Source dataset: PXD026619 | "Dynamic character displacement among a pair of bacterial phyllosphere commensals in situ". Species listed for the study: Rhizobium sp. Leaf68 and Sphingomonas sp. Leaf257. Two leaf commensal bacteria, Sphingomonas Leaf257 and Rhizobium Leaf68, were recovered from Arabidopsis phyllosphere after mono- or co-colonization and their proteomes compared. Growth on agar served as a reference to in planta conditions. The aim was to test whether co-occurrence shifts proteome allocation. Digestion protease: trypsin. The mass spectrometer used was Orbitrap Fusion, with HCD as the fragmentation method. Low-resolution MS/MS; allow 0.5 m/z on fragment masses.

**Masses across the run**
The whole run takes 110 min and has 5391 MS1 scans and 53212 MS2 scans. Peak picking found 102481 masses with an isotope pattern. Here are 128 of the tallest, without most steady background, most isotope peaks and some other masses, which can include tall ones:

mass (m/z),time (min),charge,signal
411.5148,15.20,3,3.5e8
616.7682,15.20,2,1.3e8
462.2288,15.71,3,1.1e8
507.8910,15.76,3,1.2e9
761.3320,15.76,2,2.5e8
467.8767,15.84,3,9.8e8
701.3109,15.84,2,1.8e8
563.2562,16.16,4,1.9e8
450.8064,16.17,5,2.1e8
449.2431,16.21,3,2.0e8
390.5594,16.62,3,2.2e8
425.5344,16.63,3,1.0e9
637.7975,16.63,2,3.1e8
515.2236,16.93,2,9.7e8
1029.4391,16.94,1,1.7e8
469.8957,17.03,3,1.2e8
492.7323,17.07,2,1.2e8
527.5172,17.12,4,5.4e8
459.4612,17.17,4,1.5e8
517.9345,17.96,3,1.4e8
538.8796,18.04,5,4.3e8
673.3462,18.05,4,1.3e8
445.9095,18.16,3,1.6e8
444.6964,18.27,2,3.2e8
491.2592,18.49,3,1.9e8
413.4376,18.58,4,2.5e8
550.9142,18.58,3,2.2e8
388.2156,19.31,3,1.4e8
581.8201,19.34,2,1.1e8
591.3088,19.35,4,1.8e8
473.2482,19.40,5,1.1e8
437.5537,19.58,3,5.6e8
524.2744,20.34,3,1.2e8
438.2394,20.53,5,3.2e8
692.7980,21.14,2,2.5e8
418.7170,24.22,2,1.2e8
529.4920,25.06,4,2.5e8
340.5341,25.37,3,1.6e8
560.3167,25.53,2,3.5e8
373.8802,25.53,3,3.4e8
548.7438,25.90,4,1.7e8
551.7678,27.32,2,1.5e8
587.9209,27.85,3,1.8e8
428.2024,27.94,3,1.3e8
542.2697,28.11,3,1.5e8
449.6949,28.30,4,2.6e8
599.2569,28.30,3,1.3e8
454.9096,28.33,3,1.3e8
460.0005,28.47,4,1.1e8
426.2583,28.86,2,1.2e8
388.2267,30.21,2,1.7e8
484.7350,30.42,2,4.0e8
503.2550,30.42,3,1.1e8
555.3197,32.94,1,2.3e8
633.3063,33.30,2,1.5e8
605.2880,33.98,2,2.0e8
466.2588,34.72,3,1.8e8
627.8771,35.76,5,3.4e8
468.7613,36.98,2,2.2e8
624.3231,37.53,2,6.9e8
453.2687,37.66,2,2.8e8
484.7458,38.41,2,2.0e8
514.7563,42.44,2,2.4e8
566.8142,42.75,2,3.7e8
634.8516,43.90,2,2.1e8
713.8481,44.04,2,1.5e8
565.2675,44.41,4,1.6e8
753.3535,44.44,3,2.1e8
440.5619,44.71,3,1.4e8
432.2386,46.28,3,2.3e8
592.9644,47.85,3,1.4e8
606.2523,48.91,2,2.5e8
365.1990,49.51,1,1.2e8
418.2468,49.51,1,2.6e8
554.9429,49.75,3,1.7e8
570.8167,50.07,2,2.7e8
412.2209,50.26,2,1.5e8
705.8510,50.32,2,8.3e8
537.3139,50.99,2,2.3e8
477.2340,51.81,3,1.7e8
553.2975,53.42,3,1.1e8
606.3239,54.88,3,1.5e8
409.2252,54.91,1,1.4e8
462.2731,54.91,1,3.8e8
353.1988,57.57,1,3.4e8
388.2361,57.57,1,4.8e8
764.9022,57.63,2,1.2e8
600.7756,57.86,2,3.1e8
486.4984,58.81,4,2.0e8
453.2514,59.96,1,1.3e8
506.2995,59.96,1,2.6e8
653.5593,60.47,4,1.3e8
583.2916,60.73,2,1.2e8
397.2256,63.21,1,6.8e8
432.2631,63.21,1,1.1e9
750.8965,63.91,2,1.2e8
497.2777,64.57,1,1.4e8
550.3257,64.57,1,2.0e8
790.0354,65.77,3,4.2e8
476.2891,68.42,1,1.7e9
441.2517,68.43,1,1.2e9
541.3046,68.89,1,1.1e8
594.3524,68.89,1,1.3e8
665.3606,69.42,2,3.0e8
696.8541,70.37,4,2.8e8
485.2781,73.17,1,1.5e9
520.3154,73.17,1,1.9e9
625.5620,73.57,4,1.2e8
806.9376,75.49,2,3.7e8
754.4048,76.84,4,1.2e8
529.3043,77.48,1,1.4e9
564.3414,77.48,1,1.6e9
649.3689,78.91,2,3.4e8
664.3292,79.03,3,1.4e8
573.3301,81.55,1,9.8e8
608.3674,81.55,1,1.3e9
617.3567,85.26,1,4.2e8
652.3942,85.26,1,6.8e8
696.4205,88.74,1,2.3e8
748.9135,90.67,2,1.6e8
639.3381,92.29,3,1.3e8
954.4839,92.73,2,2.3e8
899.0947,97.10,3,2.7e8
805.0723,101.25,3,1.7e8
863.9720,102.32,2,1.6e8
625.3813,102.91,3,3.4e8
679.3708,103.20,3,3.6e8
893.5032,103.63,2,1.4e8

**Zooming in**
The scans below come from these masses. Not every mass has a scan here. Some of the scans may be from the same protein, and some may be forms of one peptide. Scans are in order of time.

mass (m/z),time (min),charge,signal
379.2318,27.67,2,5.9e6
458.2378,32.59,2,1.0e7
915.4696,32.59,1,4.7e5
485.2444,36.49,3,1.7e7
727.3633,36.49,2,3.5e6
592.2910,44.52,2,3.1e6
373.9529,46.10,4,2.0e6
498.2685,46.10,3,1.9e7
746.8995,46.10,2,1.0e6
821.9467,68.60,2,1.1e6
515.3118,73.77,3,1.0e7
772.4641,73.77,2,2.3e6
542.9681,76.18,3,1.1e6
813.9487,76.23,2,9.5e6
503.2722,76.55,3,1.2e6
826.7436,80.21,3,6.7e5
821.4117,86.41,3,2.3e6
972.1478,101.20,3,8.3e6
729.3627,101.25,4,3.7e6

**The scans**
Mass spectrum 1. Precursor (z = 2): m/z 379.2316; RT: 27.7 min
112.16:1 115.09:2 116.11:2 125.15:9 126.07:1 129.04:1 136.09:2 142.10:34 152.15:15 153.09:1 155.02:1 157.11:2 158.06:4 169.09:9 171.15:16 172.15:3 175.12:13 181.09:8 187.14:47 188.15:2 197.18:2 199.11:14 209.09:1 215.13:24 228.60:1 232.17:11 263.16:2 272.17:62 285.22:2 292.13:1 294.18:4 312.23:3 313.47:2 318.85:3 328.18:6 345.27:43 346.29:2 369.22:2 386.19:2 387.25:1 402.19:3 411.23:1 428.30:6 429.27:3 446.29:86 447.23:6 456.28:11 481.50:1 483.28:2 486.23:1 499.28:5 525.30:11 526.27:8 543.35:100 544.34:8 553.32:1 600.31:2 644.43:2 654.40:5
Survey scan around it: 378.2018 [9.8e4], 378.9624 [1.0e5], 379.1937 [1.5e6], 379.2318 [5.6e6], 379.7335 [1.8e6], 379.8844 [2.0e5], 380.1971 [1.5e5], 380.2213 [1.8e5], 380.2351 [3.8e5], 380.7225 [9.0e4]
Candidate: LTPTIGR
Est. probability: 0.98
Marked peaks:
y5	543.35
y4	446.29
y5(2+)	272.17
a2	187.14
y3	345.27
b2	215.13
y1	175.12
y2	232.17
y5-H2O	525.30
y5 M+1	544.34
y4-H2O	428.30
y4 M+1	447.23
y3-NH3	328.18
b3-H2O	294.18
y1-NH3	158.06
b3	312.23

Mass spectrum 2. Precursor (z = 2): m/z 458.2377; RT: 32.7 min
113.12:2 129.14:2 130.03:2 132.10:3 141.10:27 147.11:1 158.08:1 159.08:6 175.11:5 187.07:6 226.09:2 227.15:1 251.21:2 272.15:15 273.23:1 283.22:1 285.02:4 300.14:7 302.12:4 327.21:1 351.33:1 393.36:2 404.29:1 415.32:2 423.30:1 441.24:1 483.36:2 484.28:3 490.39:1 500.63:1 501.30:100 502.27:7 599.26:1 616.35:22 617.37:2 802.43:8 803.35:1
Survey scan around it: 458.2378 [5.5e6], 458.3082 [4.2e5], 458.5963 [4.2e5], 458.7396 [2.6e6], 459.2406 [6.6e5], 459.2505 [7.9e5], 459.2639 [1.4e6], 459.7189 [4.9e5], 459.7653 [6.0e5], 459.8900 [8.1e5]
Candidate: IWDPQTR
Est. probability: 0.90
Marked peaks:
y4	501.30
y5	616.35
a2	272.15
y6	802.43
y4 M+1	502.27
b2	300.14
W immonium	159.08
y1	175.11
y4(2+)	251.21
y5 M+1	617.37
y6 M+1	803.35
y3	404.29

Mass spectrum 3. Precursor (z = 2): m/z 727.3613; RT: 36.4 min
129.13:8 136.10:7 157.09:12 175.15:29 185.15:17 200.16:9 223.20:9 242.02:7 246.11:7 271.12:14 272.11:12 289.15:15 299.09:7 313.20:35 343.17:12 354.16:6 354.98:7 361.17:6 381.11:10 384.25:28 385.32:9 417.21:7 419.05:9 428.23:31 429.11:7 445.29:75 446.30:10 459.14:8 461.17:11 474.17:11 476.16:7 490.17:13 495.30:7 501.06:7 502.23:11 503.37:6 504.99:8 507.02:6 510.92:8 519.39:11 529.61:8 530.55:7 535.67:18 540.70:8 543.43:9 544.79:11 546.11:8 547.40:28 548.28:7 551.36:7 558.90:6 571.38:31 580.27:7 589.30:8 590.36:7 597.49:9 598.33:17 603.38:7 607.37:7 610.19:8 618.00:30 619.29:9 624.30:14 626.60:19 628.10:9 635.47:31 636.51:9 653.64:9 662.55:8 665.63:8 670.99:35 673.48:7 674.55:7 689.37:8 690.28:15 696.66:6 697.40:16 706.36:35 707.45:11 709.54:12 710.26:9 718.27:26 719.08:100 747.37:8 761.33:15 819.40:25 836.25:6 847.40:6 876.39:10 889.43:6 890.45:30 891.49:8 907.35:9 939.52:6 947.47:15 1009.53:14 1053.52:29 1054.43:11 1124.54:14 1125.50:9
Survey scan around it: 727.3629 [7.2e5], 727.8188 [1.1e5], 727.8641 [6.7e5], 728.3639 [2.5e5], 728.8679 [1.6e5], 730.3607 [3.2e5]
Candidate: LAQAYAEFDRNR
Est. probability: 0.99
Marked peaks:
y3	445.29
y11(2+)	670.99
b3	313.20
y10(2+)	635.47
y3-NH3	428.23
y9(2+)	571.38
y7-NH3	890.45
y8-NH3	1053.52
y1	175.15
b4	384.25
b5	547.40
prec-H2O(2+)	718.27
y6-NH3	819.40
b2	185.15
y2	289.15
y2-H2O	271.12
y9-NH3	1124.54
b9	1009.53
y1-H2O or a2	157.09
y8-NH3 M+1	1054.43
a5	519.39
b8-H2O	876.39
y3 M+1	446.30
y9-NH3 M+1	1125.50
y7	907.35
b4 M+1	385.32
b7	747.37
y5-H2O	689.37
y7-NH3 M+1	891.49
b5 M+1	548.28
y3-NH3 M+1	429.11
Y immonium	136.10
y7-H2O	889.43

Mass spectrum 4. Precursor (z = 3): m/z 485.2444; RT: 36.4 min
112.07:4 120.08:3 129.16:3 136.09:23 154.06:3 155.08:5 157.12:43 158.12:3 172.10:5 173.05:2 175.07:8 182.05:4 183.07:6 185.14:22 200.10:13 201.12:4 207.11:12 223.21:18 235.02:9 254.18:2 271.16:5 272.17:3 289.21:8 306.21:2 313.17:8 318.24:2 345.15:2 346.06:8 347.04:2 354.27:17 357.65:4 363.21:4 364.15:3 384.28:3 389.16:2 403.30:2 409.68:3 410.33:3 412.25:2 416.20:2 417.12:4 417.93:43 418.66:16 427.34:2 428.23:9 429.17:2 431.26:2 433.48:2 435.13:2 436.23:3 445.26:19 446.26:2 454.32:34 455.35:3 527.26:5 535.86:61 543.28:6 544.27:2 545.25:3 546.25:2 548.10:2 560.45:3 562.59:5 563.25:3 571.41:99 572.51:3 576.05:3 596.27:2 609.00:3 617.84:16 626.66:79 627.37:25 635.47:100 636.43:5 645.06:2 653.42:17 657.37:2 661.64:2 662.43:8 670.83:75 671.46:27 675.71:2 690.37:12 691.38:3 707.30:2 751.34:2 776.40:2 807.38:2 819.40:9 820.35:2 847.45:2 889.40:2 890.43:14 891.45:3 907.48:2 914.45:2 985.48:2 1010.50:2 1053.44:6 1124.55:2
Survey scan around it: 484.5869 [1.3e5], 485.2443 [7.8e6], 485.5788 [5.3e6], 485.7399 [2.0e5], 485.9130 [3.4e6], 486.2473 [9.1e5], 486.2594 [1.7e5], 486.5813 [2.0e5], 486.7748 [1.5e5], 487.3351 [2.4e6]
Same neutral mass as scan 3, in a different charge state and at about the same time. The peaks in common include scan 3's b4, y1, y2, y3, y7, y9(2+), y10(2+) and y11(2+).
Candidate: LAQAYAEFDRNR
Est. probability: 0.99
Marked peaks:
y10(2+)	635.47
y9(2+)	571.41
y11(2+)	670.83
y8(2+)	535.86
a2 or y1-H2O	157.12
y7(2+)	454.32
Y immonium	136.09
b2	185.14
y3	445.26
y3(2+)	223.21
y5(2+)	354.27
y6(2+)	418.66
y7-NH3	890.43
y5-NH3	690.37
y3-NH3	428.23
y6-NH3	819.40
y1	175.07
b3	313.17
y2	289.21
y4-NH3	543.28
y2-H2O	271.16
y7-NH3 M+1	891.45
y5-NH3 M+1	691.38
F immonium	120.08
b4	384.28
y6-NH3 M+1	820.35
y4-NH3 M+1	544.27
y3 M+1	446.26
y7	907.48
y3-NH3 M+1	429.17

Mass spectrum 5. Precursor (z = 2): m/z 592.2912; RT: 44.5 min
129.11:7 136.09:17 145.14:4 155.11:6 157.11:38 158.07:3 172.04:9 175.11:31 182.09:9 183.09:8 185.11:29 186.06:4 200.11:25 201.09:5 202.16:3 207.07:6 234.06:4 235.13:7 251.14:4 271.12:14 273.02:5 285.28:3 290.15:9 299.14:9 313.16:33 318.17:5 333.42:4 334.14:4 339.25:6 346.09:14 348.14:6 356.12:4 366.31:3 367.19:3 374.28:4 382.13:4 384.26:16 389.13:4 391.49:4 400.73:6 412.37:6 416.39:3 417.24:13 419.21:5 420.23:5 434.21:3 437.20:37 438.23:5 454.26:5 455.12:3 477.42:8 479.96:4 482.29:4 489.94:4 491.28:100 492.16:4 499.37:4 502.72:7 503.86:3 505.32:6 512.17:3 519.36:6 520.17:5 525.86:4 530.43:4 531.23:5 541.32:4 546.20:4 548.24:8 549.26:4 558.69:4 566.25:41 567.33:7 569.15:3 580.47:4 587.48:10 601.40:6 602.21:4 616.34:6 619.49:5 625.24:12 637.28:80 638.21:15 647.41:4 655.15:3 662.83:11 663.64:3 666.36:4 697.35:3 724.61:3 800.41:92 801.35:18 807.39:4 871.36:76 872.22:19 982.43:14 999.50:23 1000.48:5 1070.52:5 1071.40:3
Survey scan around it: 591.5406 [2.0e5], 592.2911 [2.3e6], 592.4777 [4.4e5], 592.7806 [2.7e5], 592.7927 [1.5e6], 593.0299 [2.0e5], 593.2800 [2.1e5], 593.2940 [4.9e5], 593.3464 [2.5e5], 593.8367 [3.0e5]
Against scan 3, this peptide measures about 270.14 Da lighter. Shared peaks include scan 3's b2, b3, b4 and y1. Shifted by that mass: scan 3's y7 to 637.28 (y5 here).
Candidate: LAQAYAEFDR
Est. probability: 0.99
Marked peaks:
y8-H2O(2+)	491.28
y6	800.41
y5	637.28
y7	871.36
y4	566.25
a2 or y1-H2O	157.11
y3	437.20
b3	313.16
y1	175.11
b2	185.11
y8	999.50
y7 M+1	872.22
y6 M+1	801.35
Y immonium	136.09
b4	384.26
y5 M+1	638.21
y8-NH3	982.43
y2	290.15
y4-H2O	548.24
y4 M+1	567.33
y3-H2O	419.21
y9	1070.52
y3 M+1	438.23
y8 M+1	1000.48
a4	356.12
y9 M+1	1071.40
b4-NH3	367.19

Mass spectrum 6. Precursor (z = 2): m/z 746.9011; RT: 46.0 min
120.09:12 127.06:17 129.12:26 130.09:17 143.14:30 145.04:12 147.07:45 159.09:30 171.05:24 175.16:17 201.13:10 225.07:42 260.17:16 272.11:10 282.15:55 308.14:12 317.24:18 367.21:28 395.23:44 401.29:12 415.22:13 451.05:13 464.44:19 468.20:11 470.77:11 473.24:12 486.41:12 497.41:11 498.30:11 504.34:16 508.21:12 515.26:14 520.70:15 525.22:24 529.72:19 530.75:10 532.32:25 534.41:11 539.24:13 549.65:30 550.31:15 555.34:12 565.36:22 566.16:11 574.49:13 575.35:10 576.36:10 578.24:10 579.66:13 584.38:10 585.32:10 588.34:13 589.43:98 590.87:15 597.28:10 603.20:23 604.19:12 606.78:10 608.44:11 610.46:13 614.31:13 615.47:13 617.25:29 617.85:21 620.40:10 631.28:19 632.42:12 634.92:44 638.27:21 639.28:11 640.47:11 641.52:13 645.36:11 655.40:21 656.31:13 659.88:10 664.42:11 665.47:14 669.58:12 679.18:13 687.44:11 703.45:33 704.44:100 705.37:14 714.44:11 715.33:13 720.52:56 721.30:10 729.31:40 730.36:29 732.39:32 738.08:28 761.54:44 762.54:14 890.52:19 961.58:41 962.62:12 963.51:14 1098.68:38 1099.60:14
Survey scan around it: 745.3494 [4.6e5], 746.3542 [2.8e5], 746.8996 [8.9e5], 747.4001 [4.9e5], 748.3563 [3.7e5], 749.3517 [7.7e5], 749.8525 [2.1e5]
Candidate: SHGIHAEPVTFGLK
Est. probability: 0.99
Marked peaks:
b3	282.15
y1	147.07
y7	761.54
y12(2+)	634.92
b4	395.23
b2	225.07
y9	961.58
y10	1098.68
y13(2+)	703.45
b7	732.39
prec-H2O(2+)	738.08
a4	367.21
y1-H2O	129.12
b5	532.32
b6	603.20
y5	565.36
y4	464.44
y8	890.52
y3	317.24
y2	260.17
a5	504.34
y10 M+1	1099.60
y7 M+1	762.54
y9 M+1	962.62
F immonium	120.09
b6 M+1	604.19
y5 M+1	566.16
y6	664.42

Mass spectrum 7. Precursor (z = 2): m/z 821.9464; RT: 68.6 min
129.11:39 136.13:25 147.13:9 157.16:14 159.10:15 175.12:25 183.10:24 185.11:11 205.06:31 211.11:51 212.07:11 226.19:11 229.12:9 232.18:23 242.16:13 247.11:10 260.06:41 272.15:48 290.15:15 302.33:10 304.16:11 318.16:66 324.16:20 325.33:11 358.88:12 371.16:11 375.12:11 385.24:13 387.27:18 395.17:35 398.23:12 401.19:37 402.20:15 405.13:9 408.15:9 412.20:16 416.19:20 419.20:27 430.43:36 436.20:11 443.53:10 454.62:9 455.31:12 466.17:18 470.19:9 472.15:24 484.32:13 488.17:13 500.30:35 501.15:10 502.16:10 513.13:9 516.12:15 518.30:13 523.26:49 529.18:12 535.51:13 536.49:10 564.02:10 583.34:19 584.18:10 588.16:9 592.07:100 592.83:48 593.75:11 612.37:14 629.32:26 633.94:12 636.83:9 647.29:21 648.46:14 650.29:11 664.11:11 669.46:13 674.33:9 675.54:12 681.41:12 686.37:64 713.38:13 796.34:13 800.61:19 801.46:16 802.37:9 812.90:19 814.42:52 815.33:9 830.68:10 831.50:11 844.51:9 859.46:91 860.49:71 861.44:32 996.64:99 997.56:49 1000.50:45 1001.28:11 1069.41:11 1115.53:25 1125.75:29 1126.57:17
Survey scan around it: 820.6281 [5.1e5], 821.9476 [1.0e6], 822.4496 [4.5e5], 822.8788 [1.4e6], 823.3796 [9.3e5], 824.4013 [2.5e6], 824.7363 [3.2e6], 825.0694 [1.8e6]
Candidate: M(+15.99)GLTVEPVSTQVIPR
Est. probability: 0.99
Marked peaks:
y9	996.64
b3	318.16
y9 M+1	997.56
y2	272.15
b4-H2O	401.19
b5-H2O	500.30
b2	205.06
y10	1125.75
b4	419.20
b6-H2O	629.32
y1	175.12
b6	647.29
y7	800.61
prec-H2O(2+)	812.90
y10 M+1	1126.57
a3	290.15
y1-H2O	157.16
y5	612.37
y4	484.32
y6	713.38
b5	518.30
y3	385.24
b5-H2O M+1	501.15

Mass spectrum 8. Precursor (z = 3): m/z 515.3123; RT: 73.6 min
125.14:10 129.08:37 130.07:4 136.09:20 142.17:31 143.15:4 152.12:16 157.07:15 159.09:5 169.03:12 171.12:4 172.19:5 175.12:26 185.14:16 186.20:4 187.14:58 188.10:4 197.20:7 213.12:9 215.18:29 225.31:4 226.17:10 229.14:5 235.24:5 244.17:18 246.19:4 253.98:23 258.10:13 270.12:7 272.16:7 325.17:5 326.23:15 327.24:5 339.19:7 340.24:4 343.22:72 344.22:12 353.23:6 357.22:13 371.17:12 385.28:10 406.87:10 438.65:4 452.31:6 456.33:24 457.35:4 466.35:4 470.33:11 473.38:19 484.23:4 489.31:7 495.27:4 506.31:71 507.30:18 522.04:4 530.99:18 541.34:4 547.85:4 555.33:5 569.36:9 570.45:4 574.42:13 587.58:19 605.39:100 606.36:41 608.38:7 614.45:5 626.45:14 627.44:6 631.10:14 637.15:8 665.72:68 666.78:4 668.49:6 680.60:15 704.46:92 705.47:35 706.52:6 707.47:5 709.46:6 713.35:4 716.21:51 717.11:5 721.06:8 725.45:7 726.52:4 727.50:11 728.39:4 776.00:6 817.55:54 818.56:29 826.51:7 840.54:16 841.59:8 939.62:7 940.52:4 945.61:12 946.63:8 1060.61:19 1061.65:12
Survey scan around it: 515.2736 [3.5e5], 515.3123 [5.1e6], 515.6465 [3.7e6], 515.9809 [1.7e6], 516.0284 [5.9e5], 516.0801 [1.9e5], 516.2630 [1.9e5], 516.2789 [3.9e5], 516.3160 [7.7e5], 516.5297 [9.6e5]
Candidate: LTGVIDKLVVYPAR
Est. probability: 0.99
Marked peaks:
y5	605.39
y6	704.46
y3	343.22
y4	506.31
y12(2+)	665.72
a2	187.14
y7	817.55
y13(2+)	716.21
y5 M+1	606.36
y6 M+1	705.47
b2	215.18
y7 M+1	818.56
y1	175.12
a5	456.33
Y immonium	136.09
y10(2+)	587.58
y8(2+)	473.38
y9	1060.61
y9(2+)	530.99
a3	244.17
y4 M+1	507.30
b8	840.54
y3-NH3	326.23
y1-H2O	157.07
y9 M+1	1061.65
b4	371.17
y8	945.61
b7	727.50
b9(2+)	470.33
b8 M+1	841.59
y8 M+1	946.63
b2-H2O	197.20
b9	939.62
b3	272.16
y4-NH3	489.31
b7-H2O	709.46
y2-NH3	229.14
y3(2+)	172.19
y2	246.19
b7 M+1	728.39
b9 M+1	940.52
b5-H2O	466.35

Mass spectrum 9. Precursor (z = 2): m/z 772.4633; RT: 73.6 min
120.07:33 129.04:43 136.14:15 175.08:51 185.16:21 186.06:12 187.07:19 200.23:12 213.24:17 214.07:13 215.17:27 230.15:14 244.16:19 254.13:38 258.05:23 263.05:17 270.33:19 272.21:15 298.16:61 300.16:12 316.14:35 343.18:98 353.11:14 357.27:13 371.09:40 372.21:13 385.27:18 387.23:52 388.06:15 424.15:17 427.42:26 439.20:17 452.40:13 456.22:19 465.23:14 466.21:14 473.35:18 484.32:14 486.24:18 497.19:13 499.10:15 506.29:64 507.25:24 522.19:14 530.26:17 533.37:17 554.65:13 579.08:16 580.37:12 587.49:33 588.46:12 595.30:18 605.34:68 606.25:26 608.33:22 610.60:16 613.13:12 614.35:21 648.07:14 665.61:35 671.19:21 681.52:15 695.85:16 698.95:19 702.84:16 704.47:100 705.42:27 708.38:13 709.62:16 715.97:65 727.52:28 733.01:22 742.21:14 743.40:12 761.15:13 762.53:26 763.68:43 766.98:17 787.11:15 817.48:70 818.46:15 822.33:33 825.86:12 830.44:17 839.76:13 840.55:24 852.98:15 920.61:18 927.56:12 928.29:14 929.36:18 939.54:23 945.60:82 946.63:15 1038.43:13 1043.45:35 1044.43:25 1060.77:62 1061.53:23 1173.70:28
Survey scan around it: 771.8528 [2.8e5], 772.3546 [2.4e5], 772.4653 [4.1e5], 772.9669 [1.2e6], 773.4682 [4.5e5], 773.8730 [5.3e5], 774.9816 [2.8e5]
The same neutral mass as scan 8, at another charge and at about the same time. Shared peaks include that scan's y6, y7, y8, y8(2+), y9, y10(2+), y12(2+) and y13(2+).
Candidate: LTGVIDKLVVYPAR
Est. probability: 0.99
Marked peaks:
y6	704.47
y3	343.18
y8	945.60
y7	817.48
y5	605.34
y13(2+)	715.97
y4	506.29
y9	1060.77
y1	175.08
prec-H2O(2+)	763.68
b4	371.09
b3-H2O	254.13
y12(2+)	665.61
y10(2+)	587.49
b7	727.52
y10	1173.70
y6 M+1	705.42
b2	215.17
y5 M+1	606.25
y4 M+1	507.25
b8	840.55
b9	939.54
a3	244.16
a2	187.07
y8(2+)	473.35
b3	272.21
y8 M+1	946.63
y7 M+1	818.46
Y immonium	136.14
b5	484.32
b4 M+1	372.21

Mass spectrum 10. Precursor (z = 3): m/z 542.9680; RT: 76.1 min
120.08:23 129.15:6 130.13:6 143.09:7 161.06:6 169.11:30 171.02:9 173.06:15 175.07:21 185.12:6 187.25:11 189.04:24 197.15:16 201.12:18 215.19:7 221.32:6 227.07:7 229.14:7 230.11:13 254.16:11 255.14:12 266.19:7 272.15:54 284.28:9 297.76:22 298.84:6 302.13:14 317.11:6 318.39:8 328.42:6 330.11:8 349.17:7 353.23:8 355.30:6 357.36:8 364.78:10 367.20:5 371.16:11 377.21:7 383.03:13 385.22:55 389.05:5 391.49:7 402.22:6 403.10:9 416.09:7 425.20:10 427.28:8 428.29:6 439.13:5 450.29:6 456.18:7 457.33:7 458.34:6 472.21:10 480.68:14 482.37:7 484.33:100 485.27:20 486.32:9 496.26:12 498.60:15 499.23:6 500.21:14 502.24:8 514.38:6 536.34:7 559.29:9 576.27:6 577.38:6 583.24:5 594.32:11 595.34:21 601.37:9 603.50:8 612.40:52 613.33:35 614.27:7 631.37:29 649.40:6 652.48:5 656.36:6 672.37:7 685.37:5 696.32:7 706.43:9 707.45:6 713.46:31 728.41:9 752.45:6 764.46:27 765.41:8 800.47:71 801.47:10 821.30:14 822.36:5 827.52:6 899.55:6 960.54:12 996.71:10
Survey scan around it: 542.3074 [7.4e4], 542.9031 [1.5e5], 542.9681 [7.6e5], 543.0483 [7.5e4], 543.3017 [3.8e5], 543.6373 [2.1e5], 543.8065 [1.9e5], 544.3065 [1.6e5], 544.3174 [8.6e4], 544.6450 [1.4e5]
Against scan 7, the neutral mass is about 16.00 Da lighter. Recurring here: scan 7's y1, y2, y3, y4, y5, y6, y7 and y9. Shifted by that mass: scan 7's b2 to 189.04, b3 to 302.13, b4 to 403.10, b5 to 502.24, b6 to 631.37.
Candidate: MGLTVEPVSTQVIPR
Est. probability: 0.99
Marked peaks:
y4	484.33
y7	800.47
y3	385.22
y2	272.15
y5	612.40
y6	713.46
b6	631.37
b2	189.04
y1	175.07
y5-NH3	595.34
y4 M+1	485.27
b3	302.13
y2-NH3	255.14
y2-H2O	254.16
y5-H2O	594.32
y7 M+1	801.47
y9	996.71
b7(2+)	364.78
b2-H2O	171.02
b7	728.41
b4	403.10
b5	502.24
y8	899.55
b8	827.52
y8(2+)	450.29
a2	161.06
y3-H2O	367.20

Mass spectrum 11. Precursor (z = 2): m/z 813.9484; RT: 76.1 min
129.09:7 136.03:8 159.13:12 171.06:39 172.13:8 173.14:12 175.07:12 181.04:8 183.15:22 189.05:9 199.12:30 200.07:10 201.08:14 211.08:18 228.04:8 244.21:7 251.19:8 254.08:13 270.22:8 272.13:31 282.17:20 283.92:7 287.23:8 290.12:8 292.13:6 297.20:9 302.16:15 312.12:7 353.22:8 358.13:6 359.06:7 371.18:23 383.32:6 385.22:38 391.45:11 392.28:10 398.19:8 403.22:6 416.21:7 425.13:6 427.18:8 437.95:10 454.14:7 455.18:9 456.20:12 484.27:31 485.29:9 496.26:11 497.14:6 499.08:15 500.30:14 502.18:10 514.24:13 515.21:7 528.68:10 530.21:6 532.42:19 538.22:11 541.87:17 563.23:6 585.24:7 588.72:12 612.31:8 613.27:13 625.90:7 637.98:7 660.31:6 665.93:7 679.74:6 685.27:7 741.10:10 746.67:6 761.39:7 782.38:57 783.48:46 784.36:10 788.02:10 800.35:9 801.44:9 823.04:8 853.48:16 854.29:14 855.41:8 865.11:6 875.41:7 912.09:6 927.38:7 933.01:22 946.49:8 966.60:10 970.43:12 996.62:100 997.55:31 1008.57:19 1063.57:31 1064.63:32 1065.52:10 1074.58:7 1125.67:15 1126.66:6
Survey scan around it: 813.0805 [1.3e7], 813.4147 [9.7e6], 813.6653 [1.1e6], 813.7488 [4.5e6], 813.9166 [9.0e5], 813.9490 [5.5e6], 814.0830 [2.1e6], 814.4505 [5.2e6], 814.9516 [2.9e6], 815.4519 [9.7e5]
The same neutral mass as scan 10, in a different charge state and at about the same time. The peaks in common include scan 10's b5, y1, y2, y3, y4, y5, y7 and y9.
Candidate: MGLTVEPVSTQVIPR
Est. probability: 0.99
Marked peaks:
y9	996.62
b2-H2O	171.06
y3	385.22
y9 M+1	997.55
y2	272.13
y4	484.27
b3	302.16
y9(2+)	499.08
y10	1125.67
y2-H2O	254.08
b6-H2O	613.27
y1	175.07
b5	502.18
y4 M+1	485.29
b2	189.05
y7	800.35
y5	612.31
b4	403.22

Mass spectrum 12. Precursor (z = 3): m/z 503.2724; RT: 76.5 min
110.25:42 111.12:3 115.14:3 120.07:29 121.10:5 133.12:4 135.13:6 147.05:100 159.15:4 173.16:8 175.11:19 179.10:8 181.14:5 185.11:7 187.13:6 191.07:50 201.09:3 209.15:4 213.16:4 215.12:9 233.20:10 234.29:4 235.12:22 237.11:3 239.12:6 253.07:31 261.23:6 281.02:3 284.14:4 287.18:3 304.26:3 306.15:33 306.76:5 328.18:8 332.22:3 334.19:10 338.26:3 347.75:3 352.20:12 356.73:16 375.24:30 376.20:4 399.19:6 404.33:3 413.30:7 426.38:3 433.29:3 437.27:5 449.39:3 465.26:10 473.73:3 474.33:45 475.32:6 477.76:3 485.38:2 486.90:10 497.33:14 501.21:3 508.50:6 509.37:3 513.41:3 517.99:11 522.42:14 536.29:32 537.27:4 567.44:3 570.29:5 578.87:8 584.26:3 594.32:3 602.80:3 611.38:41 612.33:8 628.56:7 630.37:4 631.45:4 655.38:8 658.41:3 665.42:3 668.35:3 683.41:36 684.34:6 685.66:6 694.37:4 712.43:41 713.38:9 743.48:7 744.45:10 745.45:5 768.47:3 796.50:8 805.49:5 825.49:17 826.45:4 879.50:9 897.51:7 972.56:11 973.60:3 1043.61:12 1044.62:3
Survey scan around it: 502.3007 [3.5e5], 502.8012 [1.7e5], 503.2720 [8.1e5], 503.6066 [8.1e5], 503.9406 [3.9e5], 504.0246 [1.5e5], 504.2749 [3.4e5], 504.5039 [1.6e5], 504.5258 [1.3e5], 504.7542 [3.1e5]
Candidate: HDVIAFLTHVAER
Est. probability: 0.99
Marked peaks:
y4	474.33
H immonium	110.25
y5	611.38
y6	712.43
b6	683.41
y5(2+)	306.15
b5	536.29
b2	253.07
y3	375.24
F immonium	120.07
b2-H2O	235.12
y1	175.11
y7	825.49
y6(2+)	356.73
y9(2+)	522.42
prec-H2O(3+)	497.33
y9	1043.61
b3	352.20
b9(2+)	517.99
y8	972.56
b4	465.26
y8(2+)	486.90
b3-H2O	334.19
b4(2+)	233.20
b8-H2O	879.50
y6 M+1	713.38
y10(2+)	578.87
y5 M+1	612.33
b7	796.50
b8	897.51
b6 M+1	684.34
y4 M+1	475.32
y7 M+1	826.45
b5 M+1	537.27
y3 M+1	376.20
y2	304.26
y9 M+1	1044.62
y2-NH3	287.18
y8 M+1	973.60
b6-H2O	665.42
b10(2+)	567.44

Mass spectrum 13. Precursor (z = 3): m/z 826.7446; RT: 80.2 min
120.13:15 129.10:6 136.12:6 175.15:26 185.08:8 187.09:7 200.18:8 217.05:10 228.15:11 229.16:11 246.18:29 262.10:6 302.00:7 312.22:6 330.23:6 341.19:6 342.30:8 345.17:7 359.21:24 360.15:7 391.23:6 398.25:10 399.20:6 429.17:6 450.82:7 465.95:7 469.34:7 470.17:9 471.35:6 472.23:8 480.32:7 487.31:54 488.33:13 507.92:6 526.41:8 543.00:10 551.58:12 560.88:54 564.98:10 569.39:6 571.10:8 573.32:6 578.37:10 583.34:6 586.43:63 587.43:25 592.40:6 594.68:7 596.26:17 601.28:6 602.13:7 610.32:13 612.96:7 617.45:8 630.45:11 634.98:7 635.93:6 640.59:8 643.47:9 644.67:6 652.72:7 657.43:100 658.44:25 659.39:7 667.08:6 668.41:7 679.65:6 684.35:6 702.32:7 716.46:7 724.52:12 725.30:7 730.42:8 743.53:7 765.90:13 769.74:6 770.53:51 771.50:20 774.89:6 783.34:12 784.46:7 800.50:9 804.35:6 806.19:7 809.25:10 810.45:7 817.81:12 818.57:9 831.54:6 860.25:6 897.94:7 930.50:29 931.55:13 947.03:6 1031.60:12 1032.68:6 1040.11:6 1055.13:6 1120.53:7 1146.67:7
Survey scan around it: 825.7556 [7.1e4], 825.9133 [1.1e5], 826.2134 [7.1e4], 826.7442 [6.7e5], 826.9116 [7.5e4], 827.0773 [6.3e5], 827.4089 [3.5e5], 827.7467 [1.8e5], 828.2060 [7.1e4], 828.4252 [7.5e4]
Candidate: FLHQGM(+15.99)TSSDVLDTC(+57.02)LAVQLAR
Est. probability: 0.99
Marked peaks:
y6	657.43
y5	586.43
b10(2+)	560.88
y4	487.31
y7	770.53
y8	930.50
y2	246.18
y1	175.15
y5 M+1	587.43
y6 M+1	658.44
y3	359.21
y7 M+1	771.50
F immonium	120.13
y4 M+1	488.33
b14-H2O(2+)	765.90
b11(2+)	610.32
y8 M+1	931.55
y9	1031.60
b13(2+)	724.52
y2-H2O	228.15
y11(2+)	630.45
b3	398.25
b6	730.42
b4	526.41
y10	1146.67
b10	1120.53
y3 M+1	360.15
y4-H2O	469.34
y9 M+1	1032.68
b14(2+)	774.89
b17(2+)	947.03
b5	583.34
b7	831.54
y5-NH3	569.39

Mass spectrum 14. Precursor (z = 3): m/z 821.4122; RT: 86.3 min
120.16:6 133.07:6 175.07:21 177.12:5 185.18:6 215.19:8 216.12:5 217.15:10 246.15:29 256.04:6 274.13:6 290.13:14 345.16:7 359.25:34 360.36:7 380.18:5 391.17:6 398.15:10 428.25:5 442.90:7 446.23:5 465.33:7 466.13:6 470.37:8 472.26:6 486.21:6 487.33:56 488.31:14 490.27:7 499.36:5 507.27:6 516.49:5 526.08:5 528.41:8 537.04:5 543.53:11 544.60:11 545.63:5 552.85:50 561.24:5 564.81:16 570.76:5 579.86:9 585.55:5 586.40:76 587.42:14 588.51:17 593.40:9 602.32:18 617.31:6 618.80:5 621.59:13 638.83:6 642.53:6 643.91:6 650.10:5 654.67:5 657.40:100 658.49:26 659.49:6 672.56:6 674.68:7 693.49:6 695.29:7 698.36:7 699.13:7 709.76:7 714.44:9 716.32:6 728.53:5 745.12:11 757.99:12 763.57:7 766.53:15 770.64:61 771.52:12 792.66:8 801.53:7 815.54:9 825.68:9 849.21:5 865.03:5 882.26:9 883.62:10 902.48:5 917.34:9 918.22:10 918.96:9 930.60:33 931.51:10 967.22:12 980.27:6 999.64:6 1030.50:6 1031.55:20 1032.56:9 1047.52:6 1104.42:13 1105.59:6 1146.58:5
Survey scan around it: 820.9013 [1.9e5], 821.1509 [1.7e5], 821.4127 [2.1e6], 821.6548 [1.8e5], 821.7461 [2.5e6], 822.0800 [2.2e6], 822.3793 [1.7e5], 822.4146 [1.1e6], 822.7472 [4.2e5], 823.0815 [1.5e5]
Compared with scan 13, the neutral mass is about 16.00 Da lighter. The peaks in common include scan 13's y3, y4, y5, y6, y7, y8, y9 and y10. Moved by the same mass, divided by the ion's charge: that scan's b6 to 714.44, b10 to 1104.42, b10(2+) to 552.85, b11(2+) to 602.32, b13(2+) to 716.32.
Candidate: FLHQGMTSSDVLDTC(+57.02)LAVQLAR
Est. probability: 0.99
Marked peaks:
y6	657.40
y5	586.40
y7	770.64
y4	487.33
b10(2+)	552.85
y3	359.25
y8	930.60
y2	246.15
y6 M+1	658.49
y1	175.07
y9	1031.55
b11(2+)	602.32
y5 M+1	587.42
y4 M+1	488.31
b10	1104.42
b14-H2O(2+)	757.99
y7 M+1	771.52
y8 M+1	931.51
b3	398.15
y9 M+1	1032.56
b6	714.44
b11-H2O(2+)	593.40
y3 M+1	360.36
b13(2+)	716.32
b10 M+1	1105.59
y10	1146.58
b8	902.48
b3-H2O	380.18

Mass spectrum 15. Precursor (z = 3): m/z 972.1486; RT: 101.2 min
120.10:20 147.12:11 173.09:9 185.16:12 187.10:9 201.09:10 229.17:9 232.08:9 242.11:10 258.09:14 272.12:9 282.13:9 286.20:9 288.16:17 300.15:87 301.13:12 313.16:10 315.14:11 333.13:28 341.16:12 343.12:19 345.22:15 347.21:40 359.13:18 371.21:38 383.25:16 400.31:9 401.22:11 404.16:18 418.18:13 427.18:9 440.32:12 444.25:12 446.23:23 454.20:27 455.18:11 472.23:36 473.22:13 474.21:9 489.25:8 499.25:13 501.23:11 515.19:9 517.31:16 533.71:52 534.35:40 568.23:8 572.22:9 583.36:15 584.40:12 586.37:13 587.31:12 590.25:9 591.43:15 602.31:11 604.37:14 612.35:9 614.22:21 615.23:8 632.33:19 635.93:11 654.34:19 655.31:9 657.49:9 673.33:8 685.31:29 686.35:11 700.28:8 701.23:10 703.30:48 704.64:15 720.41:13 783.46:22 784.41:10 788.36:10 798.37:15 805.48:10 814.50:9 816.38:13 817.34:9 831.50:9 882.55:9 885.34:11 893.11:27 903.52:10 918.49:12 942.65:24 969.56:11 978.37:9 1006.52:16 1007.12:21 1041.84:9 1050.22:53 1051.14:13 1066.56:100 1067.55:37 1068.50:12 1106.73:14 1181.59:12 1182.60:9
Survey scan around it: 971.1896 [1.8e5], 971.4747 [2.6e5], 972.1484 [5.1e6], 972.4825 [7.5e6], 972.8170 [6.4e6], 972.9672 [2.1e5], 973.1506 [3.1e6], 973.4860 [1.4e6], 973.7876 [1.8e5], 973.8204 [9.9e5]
Candidate: ADIATC(+57.02)AISGAVGTFANIDPSVEAHVAEK
Est. probability: 0.99
Marked peaks:
y10	1066.56
b3	300.15
y21(2+)	1050.22
y10(2+)	533.71
b7	703.30
y3	347.21
b4	371.21
y10 M+1	1067.55
b5	472.23
b7-H2O	685.31
y17(2+)	893.11
b5-H2O	454.20
y18(2+)	942.65
y4	446.23
y7	783.46
b6-H2O	614.22
F immonium	120.10
b6	632.33
y6	654.34
y20(2+)	1006.52
y5	583.36
b8-H2O	798.37
y22(2+)	1106.73
b5 M+1	473.22
b8	816.38
y11	1181.59
a5	444.25
y1	147.12
b5-H2O M+1	455.18
b7-H2O M+1	686.35
y9	969.56
b9	903.52
y7 M+1	784.41
y11 M+1	1182.60
y6 M+1	655.31
b2	187.10
b3-H2O	282.13
y8	882.55
a3	272.12
b6-H2O M+1	615.23

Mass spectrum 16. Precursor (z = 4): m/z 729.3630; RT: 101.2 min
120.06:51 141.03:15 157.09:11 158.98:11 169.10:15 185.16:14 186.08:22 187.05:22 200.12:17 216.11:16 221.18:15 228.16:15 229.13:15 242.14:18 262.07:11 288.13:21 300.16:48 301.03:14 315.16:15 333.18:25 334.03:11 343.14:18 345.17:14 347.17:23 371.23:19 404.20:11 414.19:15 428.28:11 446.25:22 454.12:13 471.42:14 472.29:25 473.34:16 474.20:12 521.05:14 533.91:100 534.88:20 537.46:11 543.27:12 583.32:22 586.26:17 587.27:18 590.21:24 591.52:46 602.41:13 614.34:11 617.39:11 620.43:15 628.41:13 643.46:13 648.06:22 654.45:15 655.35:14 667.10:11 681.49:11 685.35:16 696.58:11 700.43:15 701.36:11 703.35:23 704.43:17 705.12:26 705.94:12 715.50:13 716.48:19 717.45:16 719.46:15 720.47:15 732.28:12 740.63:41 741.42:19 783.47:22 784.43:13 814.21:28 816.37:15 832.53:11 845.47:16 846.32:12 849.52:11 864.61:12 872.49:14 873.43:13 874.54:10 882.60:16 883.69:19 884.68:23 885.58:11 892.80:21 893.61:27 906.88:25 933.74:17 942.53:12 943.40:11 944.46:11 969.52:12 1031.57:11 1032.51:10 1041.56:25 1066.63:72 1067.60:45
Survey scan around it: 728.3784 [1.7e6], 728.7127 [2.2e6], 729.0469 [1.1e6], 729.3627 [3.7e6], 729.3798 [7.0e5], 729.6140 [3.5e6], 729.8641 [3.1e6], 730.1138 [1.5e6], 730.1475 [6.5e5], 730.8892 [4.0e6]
Same neutral mass as scan 15, in a different charge state and at about the same time. The peaks in common include that scan's y3, y4, y5, y6, y7, y8, y9 and y10(2+).
Candidate: ADIATC(+57.02)AISGAVGTFANIDPSVEAHVAEK
Est. probability: 0.99
Marked peaks:
y10(2+)	533.91
y10 or b22(2+)	1066.63
F immonium	120.06
b3	300.16
y11(2+)	591.52
y14(2+)	740.63
b5	472.29
b7	703.35
y3	347.17
y4	446.25
y5	583.32
b2	187.05
y7	783.47
b4	371.23
b7-H2O	685.35
y8	882.60
y6	654.45
b2-H2O	169.10
b8	816.37
y7 M+1	784.43
y9	969.52
y16(2+)	864.61
y4-H2O	428.28
b11	1031.57

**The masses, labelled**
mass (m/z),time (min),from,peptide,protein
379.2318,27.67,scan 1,LTPTIGR,Adenylosuccinate lyase (A0A147J4U8)
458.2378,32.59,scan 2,IWDPQTR,Adenylosuccinate lyase (A0A147J4U8)
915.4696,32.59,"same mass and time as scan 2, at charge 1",IWDPQTR,Adenylosuccinate lyase (A0A147J4U8)
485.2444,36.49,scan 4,LAQAYAEFDRNR,Adenylosuccinate lyase (A0A147J4U8)
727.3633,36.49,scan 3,LAQAYAEFDRNR,Adenylosuccinate lyase (A0A147J4U8)
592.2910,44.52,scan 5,LAQAYAEFDR,Adenylosuccinate lyase (A0A147J4U8)
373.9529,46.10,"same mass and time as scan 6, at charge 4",SHGIHAEPVTFGLK,Adenylosuccinate lyase (A0A147J4U8)
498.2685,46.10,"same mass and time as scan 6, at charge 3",SHGIHAEPVTFGLK,Adenylosuccinate lyase (A0A147J4U8)
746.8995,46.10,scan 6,SHGIHAEPVTFGLK,Adenylosuccinate lyase (A0A147J4U8)
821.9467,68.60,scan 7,M(+15.99)GLTVEPVSTQVIPR,Adenylosuccinate lyase (A0A147J4U8)
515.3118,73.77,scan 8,LTGVIDKLVVYPAR,a variant or close relative of Adenylosuccinate lyase (A0A147J4U8)
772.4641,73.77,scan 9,LTGVIDKLVVYPAR,a variant or close relative of Adenylosuccinate lyase (A0A147J4U8)
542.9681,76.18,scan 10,MGLTVEPVSTQVIPR,Adenylosuccinate lyase (A0A147J4U8)
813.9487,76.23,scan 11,MGLTVEPVSTQVIPR,Adenylosuccinate lyase (A0A147J4U8)
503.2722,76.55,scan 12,HDVIAFLTHVAER,Adenylosuccinate lyase (A0A147J4U8)
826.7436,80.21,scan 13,FLHQGM(+15.99)TSSDVLDTC(+57.02)LAVQLAR,Adenylosuccinate lyase (A0A147J4U8)
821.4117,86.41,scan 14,FLHQGMTSSDVLDTC(+57.02)LAVQLAR,Adenylosuccinate lyase (A0A147J4U8)
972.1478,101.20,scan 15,ADIATC(+57.02)AISGAVGTFANIDPSVEAHVAEK,Adenylosuccinate lyase (A0A147J4U8)
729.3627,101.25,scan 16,ADIATC(+57.02)AISGAVGTFANIDPSVEAHVAEK,Adenylosuccinate lyase (A0A147J4U8)

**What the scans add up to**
- Scans 1, 2, 3, 4, 5, 6, 7, 8, 9, 10, 11, 12, 13, 14, 15 and 16: 10 peptides of Adenylosuccinate lyase (NS258_16905, A0A147J4U8, Sphingomonas sanguinis) or of its close relatives.